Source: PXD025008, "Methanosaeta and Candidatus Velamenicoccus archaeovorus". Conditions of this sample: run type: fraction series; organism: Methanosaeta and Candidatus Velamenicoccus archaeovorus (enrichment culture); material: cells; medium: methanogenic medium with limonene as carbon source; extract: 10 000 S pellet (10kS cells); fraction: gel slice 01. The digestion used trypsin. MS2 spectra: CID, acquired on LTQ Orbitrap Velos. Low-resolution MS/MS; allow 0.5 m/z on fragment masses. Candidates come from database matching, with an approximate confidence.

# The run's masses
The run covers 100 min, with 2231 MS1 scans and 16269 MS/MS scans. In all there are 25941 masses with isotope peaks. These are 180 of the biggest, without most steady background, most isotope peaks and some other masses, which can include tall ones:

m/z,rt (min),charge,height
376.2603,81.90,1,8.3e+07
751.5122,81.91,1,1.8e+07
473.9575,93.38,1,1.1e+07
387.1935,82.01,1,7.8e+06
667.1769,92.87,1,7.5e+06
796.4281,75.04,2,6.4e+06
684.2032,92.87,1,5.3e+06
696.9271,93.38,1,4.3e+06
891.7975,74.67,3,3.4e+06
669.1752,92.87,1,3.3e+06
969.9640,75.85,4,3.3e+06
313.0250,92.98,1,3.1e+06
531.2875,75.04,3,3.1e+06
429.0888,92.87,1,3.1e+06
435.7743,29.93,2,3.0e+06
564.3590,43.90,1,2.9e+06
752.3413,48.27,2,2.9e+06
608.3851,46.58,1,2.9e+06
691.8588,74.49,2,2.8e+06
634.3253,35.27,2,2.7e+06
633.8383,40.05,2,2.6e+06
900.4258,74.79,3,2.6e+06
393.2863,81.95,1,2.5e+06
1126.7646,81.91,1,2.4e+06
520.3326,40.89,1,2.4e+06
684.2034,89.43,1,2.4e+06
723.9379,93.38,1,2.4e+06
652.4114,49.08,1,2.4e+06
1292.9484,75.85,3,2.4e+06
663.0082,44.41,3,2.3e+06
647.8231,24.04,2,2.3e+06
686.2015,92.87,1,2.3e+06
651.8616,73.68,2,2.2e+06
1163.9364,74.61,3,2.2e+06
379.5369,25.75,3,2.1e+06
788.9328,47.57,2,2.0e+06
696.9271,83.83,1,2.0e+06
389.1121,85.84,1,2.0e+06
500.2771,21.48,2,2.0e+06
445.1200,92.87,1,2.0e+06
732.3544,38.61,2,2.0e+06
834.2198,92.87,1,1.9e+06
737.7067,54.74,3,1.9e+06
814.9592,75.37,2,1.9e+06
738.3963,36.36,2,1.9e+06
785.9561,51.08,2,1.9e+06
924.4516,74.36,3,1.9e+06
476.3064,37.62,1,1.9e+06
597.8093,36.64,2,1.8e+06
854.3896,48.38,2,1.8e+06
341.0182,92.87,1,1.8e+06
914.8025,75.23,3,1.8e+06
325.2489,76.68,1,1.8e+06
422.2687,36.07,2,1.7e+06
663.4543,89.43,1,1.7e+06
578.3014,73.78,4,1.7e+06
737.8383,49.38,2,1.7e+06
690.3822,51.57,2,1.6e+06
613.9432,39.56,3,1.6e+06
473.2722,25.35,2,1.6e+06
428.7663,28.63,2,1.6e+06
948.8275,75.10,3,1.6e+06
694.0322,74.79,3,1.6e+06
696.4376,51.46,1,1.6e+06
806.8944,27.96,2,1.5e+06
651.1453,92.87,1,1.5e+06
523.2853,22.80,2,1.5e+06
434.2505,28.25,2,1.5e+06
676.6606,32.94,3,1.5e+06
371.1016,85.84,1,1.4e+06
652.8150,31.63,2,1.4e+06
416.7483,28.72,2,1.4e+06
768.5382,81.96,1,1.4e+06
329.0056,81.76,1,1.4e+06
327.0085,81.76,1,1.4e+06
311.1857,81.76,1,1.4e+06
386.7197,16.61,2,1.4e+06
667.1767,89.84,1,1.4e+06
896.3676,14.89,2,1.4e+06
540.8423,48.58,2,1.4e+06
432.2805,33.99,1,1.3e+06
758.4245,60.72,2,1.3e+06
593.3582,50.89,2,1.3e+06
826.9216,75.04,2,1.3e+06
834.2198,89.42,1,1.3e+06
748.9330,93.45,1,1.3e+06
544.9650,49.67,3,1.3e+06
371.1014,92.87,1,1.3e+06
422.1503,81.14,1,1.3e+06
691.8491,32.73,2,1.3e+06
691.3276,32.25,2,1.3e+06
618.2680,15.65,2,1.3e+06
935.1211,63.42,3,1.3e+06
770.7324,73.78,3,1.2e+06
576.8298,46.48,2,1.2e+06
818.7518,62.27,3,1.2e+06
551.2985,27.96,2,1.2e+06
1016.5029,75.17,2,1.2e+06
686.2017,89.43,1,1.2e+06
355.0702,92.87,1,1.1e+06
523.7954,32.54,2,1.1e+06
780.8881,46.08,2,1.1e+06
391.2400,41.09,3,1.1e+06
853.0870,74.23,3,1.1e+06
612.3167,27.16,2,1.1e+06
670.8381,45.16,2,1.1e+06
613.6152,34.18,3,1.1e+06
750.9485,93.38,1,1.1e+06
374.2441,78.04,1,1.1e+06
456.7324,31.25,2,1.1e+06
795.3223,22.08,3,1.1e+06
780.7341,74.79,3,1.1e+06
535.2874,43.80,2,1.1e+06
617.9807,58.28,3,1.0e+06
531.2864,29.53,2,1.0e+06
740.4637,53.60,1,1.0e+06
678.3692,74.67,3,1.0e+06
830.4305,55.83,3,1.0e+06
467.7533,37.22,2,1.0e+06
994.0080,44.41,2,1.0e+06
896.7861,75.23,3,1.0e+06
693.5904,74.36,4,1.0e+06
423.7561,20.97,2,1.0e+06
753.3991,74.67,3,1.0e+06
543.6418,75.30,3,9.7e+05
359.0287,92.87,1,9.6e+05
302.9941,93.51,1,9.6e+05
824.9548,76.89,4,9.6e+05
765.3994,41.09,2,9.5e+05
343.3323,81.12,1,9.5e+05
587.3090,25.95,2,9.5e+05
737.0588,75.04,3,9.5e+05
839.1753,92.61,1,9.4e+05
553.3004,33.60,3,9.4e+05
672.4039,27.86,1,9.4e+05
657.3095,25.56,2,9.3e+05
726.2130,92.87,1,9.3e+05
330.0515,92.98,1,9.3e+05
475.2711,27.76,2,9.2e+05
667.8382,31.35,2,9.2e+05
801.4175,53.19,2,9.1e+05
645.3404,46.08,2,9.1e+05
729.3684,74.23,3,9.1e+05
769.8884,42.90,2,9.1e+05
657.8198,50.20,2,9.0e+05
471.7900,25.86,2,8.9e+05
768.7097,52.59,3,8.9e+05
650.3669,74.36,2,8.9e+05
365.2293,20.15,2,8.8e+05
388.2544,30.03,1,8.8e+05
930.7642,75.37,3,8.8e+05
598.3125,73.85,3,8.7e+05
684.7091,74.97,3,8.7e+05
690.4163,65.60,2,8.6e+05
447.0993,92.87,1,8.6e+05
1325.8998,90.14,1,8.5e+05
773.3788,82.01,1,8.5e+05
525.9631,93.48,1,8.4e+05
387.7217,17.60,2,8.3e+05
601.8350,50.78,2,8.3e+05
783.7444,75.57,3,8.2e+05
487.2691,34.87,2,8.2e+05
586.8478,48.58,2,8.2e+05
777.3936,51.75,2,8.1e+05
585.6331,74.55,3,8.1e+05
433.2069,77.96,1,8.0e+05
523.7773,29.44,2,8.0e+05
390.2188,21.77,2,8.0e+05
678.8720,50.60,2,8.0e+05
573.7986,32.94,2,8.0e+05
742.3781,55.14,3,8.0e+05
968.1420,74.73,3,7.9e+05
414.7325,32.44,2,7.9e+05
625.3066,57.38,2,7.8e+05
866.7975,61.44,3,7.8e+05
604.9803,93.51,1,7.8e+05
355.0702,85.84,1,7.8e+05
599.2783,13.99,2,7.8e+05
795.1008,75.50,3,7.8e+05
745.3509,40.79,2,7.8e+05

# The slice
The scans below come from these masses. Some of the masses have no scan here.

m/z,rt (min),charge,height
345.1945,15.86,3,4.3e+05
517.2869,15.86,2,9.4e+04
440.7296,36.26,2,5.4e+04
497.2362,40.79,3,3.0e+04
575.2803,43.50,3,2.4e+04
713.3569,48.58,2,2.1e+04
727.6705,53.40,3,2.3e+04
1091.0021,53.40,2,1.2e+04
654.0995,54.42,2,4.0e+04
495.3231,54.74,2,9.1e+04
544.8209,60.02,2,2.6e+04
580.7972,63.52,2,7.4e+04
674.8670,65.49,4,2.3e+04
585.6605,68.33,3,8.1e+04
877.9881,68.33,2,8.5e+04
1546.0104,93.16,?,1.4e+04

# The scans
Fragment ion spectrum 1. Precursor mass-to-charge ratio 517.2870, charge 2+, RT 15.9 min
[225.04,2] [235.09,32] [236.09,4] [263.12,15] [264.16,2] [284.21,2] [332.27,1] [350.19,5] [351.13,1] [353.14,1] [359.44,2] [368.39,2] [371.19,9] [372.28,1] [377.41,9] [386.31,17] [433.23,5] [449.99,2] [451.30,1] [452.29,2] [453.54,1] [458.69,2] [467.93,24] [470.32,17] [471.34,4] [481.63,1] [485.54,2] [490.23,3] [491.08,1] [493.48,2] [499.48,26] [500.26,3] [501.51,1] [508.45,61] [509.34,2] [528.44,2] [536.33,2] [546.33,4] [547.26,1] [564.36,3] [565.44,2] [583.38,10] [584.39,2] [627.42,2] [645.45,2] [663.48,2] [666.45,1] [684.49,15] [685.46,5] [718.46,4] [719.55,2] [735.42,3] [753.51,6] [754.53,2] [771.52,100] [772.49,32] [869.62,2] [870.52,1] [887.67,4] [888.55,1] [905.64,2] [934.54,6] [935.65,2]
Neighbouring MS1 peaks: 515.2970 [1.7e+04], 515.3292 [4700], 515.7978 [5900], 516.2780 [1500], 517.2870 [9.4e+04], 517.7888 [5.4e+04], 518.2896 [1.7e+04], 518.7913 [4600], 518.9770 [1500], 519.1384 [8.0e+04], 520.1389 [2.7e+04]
Fragment annotation:
y3+	371.19
y4+	470.32
y5+	583.38
y6+	684.49
y7+	771.52
y7++	386.31
y8+	934.54
y8++	467.93
b2+	263.12
b3+	350.19
b5+	564.36
y4-H2O+	452.29
y7-H2O+	753.51
y7-H2O++	377.41
b4-H2O+	433.23
b5-H2O+	546.33
b6-H2O+	645.45
b8-H2O+	869.62
a2+	235.09
parent-H2O++	508.45
b3+ 13C	351.13
y3+ 13C	372.28
y4+ 13C	471.34
b5-H2O+ 13C	547.26
y5+ 13C	584.39
y6+ 13C	685.46
y7+ 13C	772.49
b8-H2O+ 13C	870.52
y8+ 13C	935.65
Call: VYSTIVSHK
Estimated confidence: 0.99

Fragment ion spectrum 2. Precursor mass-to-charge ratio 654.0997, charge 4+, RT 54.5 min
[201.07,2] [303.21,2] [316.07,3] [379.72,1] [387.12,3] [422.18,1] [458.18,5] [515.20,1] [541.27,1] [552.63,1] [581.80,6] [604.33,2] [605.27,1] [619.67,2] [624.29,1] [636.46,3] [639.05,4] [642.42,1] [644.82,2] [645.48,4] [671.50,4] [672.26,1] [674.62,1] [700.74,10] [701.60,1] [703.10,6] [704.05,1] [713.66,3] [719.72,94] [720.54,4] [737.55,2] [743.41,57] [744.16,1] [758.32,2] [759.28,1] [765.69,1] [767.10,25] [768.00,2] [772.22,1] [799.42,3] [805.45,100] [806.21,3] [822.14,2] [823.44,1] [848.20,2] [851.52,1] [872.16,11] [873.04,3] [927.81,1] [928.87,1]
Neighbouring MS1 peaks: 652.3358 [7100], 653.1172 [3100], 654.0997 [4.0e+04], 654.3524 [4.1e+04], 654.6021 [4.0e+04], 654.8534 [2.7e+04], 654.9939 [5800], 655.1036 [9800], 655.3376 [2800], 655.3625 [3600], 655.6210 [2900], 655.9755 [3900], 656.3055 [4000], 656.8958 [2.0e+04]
Fragment annotation:
y13++	703.10
y14++	767.10
y16++	872.16
y16+++	581.80
y18+++	671.50
y19+++	700.74
y20+++	719.72
y21+++	743.41
y23+++	805.45
b3+	316.07
b4+	387.12
b5+	458.18
b8+	758.32
b8+ 13C	759.28
Call: AEDAAGSRLPLQGTVLITVTDSDKR
Estimated confidence: 0.98

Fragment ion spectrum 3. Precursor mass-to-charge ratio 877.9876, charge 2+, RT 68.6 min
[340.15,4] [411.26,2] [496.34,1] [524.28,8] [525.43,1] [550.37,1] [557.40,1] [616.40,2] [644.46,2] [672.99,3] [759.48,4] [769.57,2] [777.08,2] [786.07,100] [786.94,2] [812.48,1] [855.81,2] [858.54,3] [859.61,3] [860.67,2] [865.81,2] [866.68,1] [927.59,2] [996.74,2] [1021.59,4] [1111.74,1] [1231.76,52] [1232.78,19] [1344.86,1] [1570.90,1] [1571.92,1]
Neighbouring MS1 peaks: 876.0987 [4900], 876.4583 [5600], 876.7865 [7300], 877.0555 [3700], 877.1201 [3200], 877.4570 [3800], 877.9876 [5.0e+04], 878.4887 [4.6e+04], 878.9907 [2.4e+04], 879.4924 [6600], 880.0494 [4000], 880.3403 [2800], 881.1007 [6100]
Fragment annotation:
y5+	557.40
y6+	644.46
y7+	759.48
y8+	858.54
y9+	1021.59
y11+	1231.76
y12++	672.99
y14++	786.07
b4+	411.26
b5+	524.28
b9+	996.74
b10+	1111.74
y14-H2O++	777.08
b5+ 13C	525.43
y11+ 13C	1232.78
Call: AIPEIPIYVDSPLATR
Estimated confidence: 0.99

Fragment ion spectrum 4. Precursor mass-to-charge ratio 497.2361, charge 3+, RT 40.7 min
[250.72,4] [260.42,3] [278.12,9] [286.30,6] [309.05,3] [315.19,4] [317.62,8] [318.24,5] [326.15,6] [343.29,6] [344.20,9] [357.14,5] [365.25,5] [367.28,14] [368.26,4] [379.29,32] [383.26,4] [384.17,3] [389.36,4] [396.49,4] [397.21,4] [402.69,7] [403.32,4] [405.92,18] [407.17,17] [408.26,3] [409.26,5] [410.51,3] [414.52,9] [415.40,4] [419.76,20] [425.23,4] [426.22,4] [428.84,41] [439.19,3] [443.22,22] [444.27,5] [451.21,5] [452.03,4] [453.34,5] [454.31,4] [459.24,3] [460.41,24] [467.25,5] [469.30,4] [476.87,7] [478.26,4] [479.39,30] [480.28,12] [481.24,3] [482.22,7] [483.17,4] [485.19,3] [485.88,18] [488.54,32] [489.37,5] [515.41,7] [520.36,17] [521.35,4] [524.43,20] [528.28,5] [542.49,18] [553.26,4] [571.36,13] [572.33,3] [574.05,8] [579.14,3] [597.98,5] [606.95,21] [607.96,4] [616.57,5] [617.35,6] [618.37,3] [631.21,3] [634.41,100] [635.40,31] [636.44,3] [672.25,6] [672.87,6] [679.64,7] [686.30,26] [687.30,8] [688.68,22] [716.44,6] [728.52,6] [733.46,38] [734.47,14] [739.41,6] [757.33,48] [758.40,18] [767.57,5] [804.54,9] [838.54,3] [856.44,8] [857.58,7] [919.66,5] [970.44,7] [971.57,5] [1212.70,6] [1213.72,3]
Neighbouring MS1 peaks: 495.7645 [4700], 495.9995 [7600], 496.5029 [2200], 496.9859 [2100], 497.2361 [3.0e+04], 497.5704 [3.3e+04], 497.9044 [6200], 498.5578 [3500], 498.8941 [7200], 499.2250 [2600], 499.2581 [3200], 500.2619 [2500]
Fragment annotation: no assignments
Call: no confident match

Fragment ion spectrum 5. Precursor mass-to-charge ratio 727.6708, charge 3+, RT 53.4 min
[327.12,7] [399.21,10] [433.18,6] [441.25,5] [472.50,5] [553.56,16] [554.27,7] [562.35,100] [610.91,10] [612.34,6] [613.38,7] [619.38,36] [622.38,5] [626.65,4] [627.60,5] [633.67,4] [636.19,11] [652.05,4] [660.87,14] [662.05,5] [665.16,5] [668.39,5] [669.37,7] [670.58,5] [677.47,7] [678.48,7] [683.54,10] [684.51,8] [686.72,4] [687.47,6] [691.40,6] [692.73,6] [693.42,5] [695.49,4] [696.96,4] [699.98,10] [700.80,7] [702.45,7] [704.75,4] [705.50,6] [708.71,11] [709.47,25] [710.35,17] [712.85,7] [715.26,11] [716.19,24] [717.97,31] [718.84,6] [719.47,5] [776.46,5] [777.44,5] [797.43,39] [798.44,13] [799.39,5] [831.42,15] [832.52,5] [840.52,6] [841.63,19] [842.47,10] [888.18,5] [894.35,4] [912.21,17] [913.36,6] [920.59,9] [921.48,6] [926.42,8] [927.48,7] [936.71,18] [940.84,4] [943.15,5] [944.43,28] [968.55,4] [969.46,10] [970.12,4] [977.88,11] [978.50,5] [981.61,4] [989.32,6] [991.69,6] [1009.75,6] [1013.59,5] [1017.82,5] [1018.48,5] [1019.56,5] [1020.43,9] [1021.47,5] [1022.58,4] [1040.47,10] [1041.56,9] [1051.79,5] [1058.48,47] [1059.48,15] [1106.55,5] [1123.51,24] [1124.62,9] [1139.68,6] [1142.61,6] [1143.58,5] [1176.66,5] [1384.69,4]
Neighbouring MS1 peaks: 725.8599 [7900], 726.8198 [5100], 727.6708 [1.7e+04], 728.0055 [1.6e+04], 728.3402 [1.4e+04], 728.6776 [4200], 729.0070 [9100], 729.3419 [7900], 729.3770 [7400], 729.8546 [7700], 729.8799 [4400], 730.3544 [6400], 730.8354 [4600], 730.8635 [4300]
Fragment annotation:
y6+	797.43
y9+	1123.51
y9++	562.35
y10++	619.38
y14++	841.63
y16++	920.59
y17++	977.88
b4+	399.21
b7+	702.45
b8+	831.42
b9+	944.43
b10+	1058.48
b13+	1384.69
b17++	936.71
y7-H2O+	894.35
b9-H2O+	926.42
b10-H2O+	1040.47
y6+ 13C	798.44
b8+ 13C	832.52
b10+ 13C	1059.48
y9+ 13C	1124.62
Call: LIDGTSDEINPNDPENFYK
Estimated confidence: 0.99

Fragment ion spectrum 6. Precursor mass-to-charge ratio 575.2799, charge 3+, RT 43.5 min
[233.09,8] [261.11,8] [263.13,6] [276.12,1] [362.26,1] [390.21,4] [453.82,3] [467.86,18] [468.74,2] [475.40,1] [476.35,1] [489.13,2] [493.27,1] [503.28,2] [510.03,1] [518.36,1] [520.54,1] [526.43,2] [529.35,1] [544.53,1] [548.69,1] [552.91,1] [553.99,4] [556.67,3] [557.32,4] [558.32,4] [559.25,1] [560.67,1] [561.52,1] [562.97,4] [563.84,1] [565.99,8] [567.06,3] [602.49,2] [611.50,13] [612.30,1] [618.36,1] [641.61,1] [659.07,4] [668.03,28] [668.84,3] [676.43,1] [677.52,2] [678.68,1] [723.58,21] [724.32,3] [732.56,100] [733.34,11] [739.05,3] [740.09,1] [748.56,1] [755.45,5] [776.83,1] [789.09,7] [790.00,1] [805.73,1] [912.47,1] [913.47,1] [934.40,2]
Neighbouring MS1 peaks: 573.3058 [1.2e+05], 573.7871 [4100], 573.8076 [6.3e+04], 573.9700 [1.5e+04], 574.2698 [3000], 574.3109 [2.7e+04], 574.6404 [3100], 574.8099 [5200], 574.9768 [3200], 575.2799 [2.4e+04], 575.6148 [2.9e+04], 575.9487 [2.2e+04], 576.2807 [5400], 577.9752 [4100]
Fragment annotation:
y8++	453.82
y10++	553.99
y11++	611.50
y13++	732.56
y14++	789.09
b2+	261.11
b3+	390.21
a2+	233.09
y12++ or y6+	668.03
y13-H2O++ or y13-NH3++	723.58
Call: FLEIDEATHTGTYAR
Estimated confidence: 0.99

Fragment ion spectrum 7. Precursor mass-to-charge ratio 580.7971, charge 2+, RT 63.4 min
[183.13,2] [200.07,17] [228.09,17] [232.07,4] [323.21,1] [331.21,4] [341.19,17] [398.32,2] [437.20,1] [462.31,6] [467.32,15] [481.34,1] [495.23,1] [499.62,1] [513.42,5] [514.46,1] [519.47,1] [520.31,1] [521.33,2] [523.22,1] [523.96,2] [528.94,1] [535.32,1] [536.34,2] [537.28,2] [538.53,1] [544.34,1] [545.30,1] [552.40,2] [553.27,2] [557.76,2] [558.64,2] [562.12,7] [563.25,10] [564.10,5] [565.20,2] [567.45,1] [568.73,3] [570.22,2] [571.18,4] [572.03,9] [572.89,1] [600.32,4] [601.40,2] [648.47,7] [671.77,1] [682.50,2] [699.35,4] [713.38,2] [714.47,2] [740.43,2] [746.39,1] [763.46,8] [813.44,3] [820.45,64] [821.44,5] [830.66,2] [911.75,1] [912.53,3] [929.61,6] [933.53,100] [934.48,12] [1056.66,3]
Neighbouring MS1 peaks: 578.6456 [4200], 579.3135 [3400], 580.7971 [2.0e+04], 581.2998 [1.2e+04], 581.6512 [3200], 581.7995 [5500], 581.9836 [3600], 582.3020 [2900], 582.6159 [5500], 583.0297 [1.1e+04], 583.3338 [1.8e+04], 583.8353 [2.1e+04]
Fragment annotation:
y2+	232.07
y3+	331.21
y4+	462.31
y5+	648.47
y6+	763.46
y7+	820.45
y8+	933.53
y8++	467.32
y9++	523.96
b2+	228.09
b3+	341.19
b5+	513.42
b6+	699.35
b7+	830.66
b8+	929.61
b6-NH3+	682.50
b7-NH3+	813.44
b8-NH3+	912.53
a2+	200.07
parent-H2O++	572.03
b5+ 13C	514.46
y7+ 13C	821.44
y8+ 13C	934.48
Call: NIIGDWMVGR
Estimated confidence: 0.99

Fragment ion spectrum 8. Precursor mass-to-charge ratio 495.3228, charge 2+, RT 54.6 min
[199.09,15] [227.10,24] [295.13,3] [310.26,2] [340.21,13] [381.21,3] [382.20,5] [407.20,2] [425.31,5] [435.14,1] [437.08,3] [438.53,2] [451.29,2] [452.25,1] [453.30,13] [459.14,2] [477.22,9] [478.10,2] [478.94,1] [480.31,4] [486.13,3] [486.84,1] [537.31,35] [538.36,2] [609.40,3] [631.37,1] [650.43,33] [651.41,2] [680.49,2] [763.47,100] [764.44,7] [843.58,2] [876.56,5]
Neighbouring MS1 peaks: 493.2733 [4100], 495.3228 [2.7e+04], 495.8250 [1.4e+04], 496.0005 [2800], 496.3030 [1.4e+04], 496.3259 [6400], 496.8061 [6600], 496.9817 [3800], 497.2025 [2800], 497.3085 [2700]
Fragment annotation:
y3+	381.21
y4+	480.31
y5+	537.31
y6+	650.43
y7+	763.47
y7++	382.20
y8+	876.56
b2+	227.10
b3+	340.21
b4+	453.30
b6+	609.40
b7+	680.49
b8+	843.58
a2+	199.09
a4+	425.31
y5+ 13C	538.36
y6+ 13C	651.41
y7+ 13C	764.44
Call: ILILGVAYK
Estimated confidence: 0.99

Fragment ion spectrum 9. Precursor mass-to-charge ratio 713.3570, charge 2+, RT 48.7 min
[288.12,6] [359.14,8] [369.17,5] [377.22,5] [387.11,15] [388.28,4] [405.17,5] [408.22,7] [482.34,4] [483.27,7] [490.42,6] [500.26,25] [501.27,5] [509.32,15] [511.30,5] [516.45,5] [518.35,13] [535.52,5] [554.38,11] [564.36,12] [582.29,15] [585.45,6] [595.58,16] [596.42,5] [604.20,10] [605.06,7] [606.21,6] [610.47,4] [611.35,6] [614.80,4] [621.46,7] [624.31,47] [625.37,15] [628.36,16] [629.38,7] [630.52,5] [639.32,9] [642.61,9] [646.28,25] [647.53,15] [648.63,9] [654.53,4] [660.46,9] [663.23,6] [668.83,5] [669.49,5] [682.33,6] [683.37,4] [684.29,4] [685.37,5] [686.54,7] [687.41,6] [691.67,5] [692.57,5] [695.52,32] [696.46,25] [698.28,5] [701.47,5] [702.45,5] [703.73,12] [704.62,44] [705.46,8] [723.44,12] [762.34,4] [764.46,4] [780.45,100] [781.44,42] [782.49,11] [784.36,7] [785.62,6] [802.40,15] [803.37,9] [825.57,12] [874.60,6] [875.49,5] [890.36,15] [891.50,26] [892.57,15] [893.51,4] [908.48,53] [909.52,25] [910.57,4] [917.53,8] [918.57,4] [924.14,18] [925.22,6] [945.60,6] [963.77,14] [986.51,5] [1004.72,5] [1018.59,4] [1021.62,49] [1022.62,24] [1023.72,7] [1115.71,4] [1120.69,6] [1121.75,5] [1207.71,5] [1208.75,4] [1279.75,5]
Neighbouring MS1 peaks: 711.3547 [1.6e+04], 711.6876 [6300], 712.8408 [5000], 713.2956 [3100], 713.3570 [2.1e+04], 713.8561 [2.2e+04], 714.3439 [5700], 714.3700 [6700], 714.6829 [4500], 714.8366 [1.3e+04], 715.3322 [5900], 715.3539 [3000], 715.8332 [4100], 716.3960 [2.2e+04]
Fragment annotation:
y3+	408.22
y4+	509.32
y5+	624.31
y6+	723.44
y7+	780.45
y8+	908.48
y9+	1021.62
y10+	1120.69
y11+	1207.71
b4+	405.17
b5+	518.35
b6+	646.28
b8+	802.40
b9+	917.53
b10+	1018.59
b12+	1279.75
y7-H2O+	762.34
y8-NH3+	891.50
b3-H2O+	288.12
b4-H2O+	387.11
b5-H2O+	500.26
b6-H2O+	628.36
b7-H2O+	685.37
b8-H2O+	784.36
a4+	377.22
parent-H2O++	704.62
b4-H2O+ 13C	388.28
y5+ 13C	625.37
y7+ 13C	781.44
b8+ 13C	803.37
y8-NH3+ 13C	892.57
y8+ 13C	909.52
b9+ 13C	918.57
y9+ 13C	1022.62
y10+ 13C	1121.75
y11+ 13C	1208.75
Call: MSSVLQGVDTNFK
Estimated confidence: 0.99

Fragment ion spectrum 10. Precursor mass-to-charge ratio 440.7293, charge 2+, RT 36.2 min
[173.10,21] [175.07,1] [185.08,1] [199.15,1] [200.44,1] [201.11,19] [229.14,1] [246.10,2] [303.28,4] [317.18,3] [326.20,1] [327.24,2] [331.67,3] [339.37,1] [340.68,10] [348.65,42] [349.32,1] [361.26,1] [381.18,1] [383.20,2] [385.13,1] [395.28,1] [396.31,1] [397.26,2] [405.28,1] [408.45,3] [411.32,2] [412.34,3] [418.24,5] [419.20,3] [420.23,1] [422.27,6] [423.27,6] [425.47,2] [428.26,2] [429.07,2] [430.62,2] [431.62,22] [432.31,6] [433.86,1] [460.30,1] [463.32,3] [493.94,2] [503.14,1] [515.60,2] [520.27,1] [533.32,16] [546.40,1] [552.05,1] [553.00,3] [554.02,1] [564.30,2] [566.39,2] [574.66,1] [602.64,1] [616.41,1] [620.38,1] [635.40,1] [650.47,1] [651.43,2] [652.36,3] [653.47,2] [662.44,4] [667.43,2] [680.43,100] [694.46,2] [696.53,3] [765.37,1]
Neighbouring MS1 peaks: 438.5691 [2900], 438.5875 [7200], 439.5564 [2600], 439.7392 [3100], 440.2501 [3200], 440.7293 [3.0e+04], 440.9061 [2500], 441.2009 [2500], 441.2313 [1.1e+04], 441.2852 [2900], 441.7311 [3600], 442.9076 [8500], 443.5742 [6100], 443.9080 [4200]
Fragment annotation:
y3+	317.18
y4+	418.24
y5+	533.32
y6+	680.43
y6++	340.68
b2+	201.11
b4+	463.32
y6-H2O+	662.44
a2+	173.10
parent-H2O++	431.62
Call: SLFDTAAR
Estimated confidence: 0.99

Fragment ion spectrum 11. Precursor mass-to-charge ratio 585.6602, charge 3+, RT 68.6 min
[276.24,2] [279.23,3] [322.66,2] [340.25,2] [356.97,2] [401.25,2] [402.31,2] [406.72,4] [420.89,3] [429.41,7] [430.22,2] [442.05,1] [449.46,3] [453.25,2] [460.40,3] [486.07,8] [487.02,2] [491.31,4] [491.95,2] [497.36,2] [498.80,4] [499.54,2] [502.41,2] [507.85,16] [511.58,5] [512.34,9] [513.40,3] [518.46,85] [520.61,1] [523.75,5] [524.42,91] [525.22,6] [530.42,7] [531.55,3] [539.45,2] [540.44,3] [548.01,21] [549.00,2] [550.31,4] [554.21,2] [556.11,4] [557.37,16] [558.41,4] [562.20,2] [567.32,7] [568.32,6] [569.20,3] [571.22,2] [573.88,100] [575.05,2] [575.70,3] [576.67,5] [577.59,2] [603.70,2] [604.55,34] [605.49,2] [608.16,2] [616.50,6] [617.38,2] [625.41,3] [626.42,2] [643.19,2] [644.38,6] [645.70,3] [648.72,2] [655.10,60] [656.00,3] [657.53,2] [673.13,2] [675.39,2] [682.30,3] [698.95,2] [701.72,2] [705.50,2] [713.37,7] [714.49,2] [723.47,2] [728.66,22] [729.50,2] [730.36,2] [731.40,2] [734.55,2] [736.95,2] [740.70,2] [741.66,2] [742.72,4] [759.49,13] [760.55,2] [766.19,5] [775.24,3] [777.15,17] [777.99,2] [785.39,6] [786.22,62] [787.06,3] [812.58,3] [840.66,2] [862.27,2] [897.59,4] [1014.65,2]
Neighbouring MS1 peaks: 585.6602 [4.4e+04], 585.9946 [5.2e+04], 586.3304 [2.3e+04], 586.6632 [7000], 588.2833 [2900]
Same neutral mass as scan 3, at another charge and at about the same time. The peaks in common include that scan's b5+, y5+, y6+, y7+ and y14++.
Fragment annotation:
y4+	460.40
y5+	557.37
y6+	644.38
y7+	759.49
y14++	786.22
b5+	524.42
b7+	734.55
b8+	897.59
y13-H2O++	728.66
y14-H2O++	777.15
b5+ 13C	525.22
y5+ 13C	558.41
y7+ 13C	760.55
Call: AIPEIPIYVDSPLATR
Estimated confidence: 0.99

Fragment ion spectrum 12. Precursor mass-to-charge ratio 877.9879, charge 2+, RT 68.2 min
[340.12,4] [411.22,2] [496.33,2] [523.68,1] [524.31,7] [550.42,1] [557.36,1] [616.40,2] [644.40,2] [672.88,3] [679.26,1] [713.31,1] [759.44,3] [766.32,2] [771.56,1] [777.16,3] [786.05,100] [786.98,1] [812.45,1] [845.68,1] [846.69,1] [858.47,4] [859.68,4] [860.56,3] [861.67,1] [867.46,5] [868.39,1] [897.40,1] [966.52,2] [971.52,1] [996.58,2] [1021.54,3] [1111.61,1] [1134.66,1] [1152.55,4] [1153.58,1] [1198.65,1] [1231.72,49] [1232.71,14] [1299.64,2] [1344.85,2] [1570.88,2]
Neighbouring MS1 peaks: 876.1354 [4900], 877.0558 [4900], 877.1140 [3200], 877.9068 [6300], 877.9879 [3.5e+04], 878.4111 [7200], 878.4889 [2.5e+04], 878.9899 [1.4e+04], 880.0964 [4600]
Same precursor as scan 3 and at about the same time. Recurring here: that scan's y5+, y6+, y7+, y8+, y9+, y11+, y12++ and y14++.
Fragment annotation:
y5+	557.36
y6+	644.40
y7+	759.44
y8+	858.47
y9+	1021.54
y11+	1231.72
y11++	616.40
y12++	672.88
y14++	786.05
b4+	411.22
b5+	524.31
b9+	996.58
b10+	1111.61
b11+	1198.65
y14-H2O++	777.16
a5+	496.33
y11+ 13C	1232.71
Call: AIPEIPIYVDSPLATR
Estimated confidence: 0.99

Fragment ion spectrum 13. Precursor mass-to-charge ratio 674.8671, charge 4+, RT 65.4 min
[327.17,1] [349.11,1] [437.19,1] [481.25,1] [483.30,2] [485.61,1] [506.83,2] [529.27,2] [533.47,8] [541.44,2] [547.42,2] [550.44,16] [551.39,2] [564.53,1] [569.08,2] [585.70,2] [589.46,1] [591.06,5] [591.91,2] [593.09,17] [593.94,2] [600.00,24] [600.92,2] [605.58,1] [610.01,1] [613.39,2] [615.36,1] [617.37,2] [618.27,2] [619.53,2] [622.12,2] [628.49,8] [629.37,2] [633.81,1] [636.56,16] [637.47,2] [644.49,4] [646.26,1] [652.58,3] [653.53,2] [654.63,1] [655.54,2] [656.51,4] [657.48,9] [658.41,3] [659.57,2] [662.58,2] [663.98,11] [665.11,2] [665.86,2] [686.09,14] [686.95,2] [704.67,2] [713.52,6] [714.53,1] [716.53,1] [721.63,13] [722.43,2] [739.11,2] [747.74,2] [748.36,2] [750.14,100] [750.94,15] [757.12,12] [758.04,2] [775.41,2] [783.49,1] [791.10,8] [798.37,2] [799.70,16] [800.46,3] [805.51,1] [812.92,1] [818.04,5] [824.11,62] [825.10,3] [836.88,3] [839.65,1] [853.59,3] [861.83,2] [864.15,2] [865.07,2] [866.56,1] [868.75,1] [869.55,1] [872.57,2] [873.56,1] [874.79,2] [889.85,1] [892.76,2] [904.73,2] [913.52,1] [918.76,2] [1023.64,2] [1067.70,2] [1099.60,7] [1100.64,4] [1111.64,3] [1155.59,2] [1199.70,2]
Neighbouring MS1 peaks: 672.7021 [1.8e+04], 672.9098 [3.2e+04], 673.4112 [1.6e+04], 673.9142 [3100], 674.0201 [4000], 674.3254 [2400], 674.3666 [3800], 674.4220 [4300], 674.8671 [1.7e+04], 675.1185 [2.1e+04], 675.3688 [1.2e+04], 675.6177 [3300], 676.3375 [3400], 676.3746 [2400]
Fragment annotation:
y11++	593.09
y12++	636.56
y13++	686.09
y14++	721.63
y15++	750.14
y16++	799.70
y16+++	533.47
y20+++	657.48
y24+++	824.11
b10+	1099.60
b10++	550.44
b11++	600.00
b12++	628.49
b13++	663.98
b14++	713.52
b15++	757.12
b10+ 13C	1100.64
Call: NLVRPFADGEVGAVSGDLILGGDLRR
Estimated confidence: 0.99

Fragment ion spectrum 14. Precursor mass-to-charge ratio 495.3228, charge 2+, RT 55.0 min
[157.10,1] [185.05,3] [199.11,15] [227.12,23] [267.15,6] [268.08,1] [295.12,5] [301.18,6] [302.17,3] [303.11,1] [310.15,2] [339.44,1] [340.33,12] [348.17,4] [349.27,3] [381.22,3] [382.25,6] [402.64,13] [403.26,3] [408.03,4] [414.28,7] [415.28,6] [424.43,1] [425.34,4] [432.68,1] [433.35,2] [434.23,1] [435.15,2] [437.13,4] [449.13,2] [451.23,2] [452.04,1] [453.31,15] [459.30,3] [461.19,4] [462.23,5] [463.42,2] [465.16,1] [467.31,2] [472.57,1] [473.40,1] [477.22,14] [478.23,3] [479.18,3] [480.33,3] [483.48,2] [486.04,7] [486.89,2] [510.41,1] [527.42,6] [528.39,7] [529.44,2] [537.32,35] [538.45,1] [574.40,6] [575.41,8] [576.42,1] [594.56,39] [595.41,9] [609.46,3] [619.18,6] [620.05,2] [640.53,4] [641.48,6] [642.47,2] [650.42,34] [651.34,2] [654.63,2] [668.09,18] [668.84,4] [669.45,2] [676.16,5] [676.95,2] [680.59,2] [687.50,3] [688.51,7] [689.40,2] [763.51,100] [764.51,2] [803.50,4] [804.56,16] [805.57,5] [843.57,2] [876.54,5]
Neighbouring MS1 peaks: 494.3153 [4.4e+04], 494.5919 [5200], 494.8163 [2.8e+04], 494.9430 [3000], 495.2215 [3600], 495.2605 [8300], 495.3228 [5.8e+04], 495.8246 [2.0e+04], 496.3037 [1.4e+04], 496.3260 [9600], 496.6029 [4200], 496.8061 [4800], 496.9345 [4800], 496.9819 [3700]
Same precursor as scan 8 and at about the same time. Recurring here: that scan's b7+, b8+, y3+, y4+, y5+, y6+, y7+ and y8+.
Fragment annotation:
y3+	381.22
y4+	480.33
y5+	537.32
y6+	650.42
y7+	763.51
y8+	876.54
b2+	227.12
b3+	340.33
b4+	453.31
b6+	609.46
b7+	680.59
b8+	843.57
a2+	199.11
a4+	425.34
y5+ 13C	538.45
y6+ 13C	651.34
y7+ 13C	764.51
Call: ILILGVAYK
Estimated confidence: 0.99

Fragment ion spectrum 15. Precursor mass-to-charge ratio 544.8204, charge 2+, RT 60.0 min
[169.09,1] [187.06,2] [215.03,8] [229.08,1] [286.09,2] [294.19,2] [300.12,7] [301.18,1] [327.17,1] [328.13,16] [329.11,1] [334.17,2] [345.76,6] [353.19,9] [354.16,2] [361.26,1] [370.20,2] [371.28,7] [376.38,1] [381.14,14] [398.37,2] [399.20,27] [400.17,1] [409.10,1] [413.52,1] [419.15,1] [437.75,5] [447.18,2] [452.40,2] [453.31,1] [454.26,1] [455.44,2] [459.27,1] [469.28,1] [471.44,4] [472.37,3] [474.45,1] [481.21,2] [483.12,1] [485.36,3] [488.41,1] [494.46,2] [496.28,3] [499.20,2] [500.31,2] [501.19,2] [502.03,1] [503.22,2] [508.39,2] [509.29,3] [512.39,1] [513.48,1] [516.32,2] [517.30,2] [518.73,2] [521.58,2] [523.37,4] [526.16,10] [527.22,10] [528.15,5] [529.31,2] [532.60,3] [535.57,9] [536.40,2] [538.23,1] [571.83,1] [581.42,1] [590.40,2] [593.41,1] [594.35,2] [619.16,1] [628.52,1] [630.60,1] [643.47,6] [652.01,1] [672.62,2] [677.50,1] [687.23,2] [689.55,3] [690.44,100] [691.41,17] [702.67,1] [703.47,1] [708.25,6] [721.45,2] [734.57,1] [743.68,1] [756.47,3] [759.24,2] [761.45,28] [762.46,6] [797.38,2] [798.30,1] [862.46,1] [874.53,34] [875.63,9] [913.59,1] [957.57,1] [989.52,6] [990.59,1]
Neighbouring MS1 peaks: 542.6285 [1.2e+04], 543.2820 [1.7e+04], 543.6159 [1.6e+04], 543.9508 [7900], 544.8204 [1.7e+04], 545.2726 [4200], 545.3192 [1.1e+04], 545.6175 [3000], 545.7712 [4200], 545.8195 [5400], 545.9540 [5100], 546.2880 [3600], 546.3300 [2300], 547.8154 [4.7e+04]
Fragment annotation:
y6+	690.44
y6++	345.76
y7+	761.45
y8+	874.53
y8++	437.75
y9+	989.52
b2+	215.03
b3+	328.13
b4+	399.20
b5+	496.28
b7+	708.25
a2+	187.06
a3+	300.12
a4+	371.28
y3+ or b4-H2O+	381.14
parent-H2O++	535.57
b4+ 13C	400.17
y6+ 13C	691.41
y7+ 13C	762.46
y8+ 13C	875.63
y9+ 13C	990.59
Call: VDLAPVLSFK
Estimated confidence: 0.99

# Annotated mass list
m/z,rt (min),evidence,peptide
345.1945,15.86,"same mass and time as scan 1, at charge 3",VYSTIVSHK
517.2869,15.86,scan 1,VYSTIVSHK
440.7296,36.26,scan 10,SLFDTAAR
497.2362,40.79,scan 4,no label
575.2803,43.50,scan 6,FLEIDEATHTGTYAR
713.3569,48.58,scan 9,MSSVLQGVDTNFK
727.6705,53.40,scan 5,LIDGTSDEINPNDPENFYK
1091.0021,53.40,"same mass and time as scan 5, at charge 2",LIDGTSDEINPNDPENFYK
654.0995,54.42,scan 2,AEDAAGSRLPLQGTVLITVTDSDKR
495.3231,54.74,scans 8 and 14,ILILGVAYK
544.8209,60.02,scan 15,VDLAPVLSFK
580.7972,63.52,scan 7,NIIGDWMVGR
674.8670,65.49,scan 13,NLVRPFADGEVGAVSGDLILGGDLRR
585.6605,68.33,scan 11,AIPEIPIYVDSPLATR
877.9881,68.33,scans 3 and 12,AIPEIPIYVDSPLATR
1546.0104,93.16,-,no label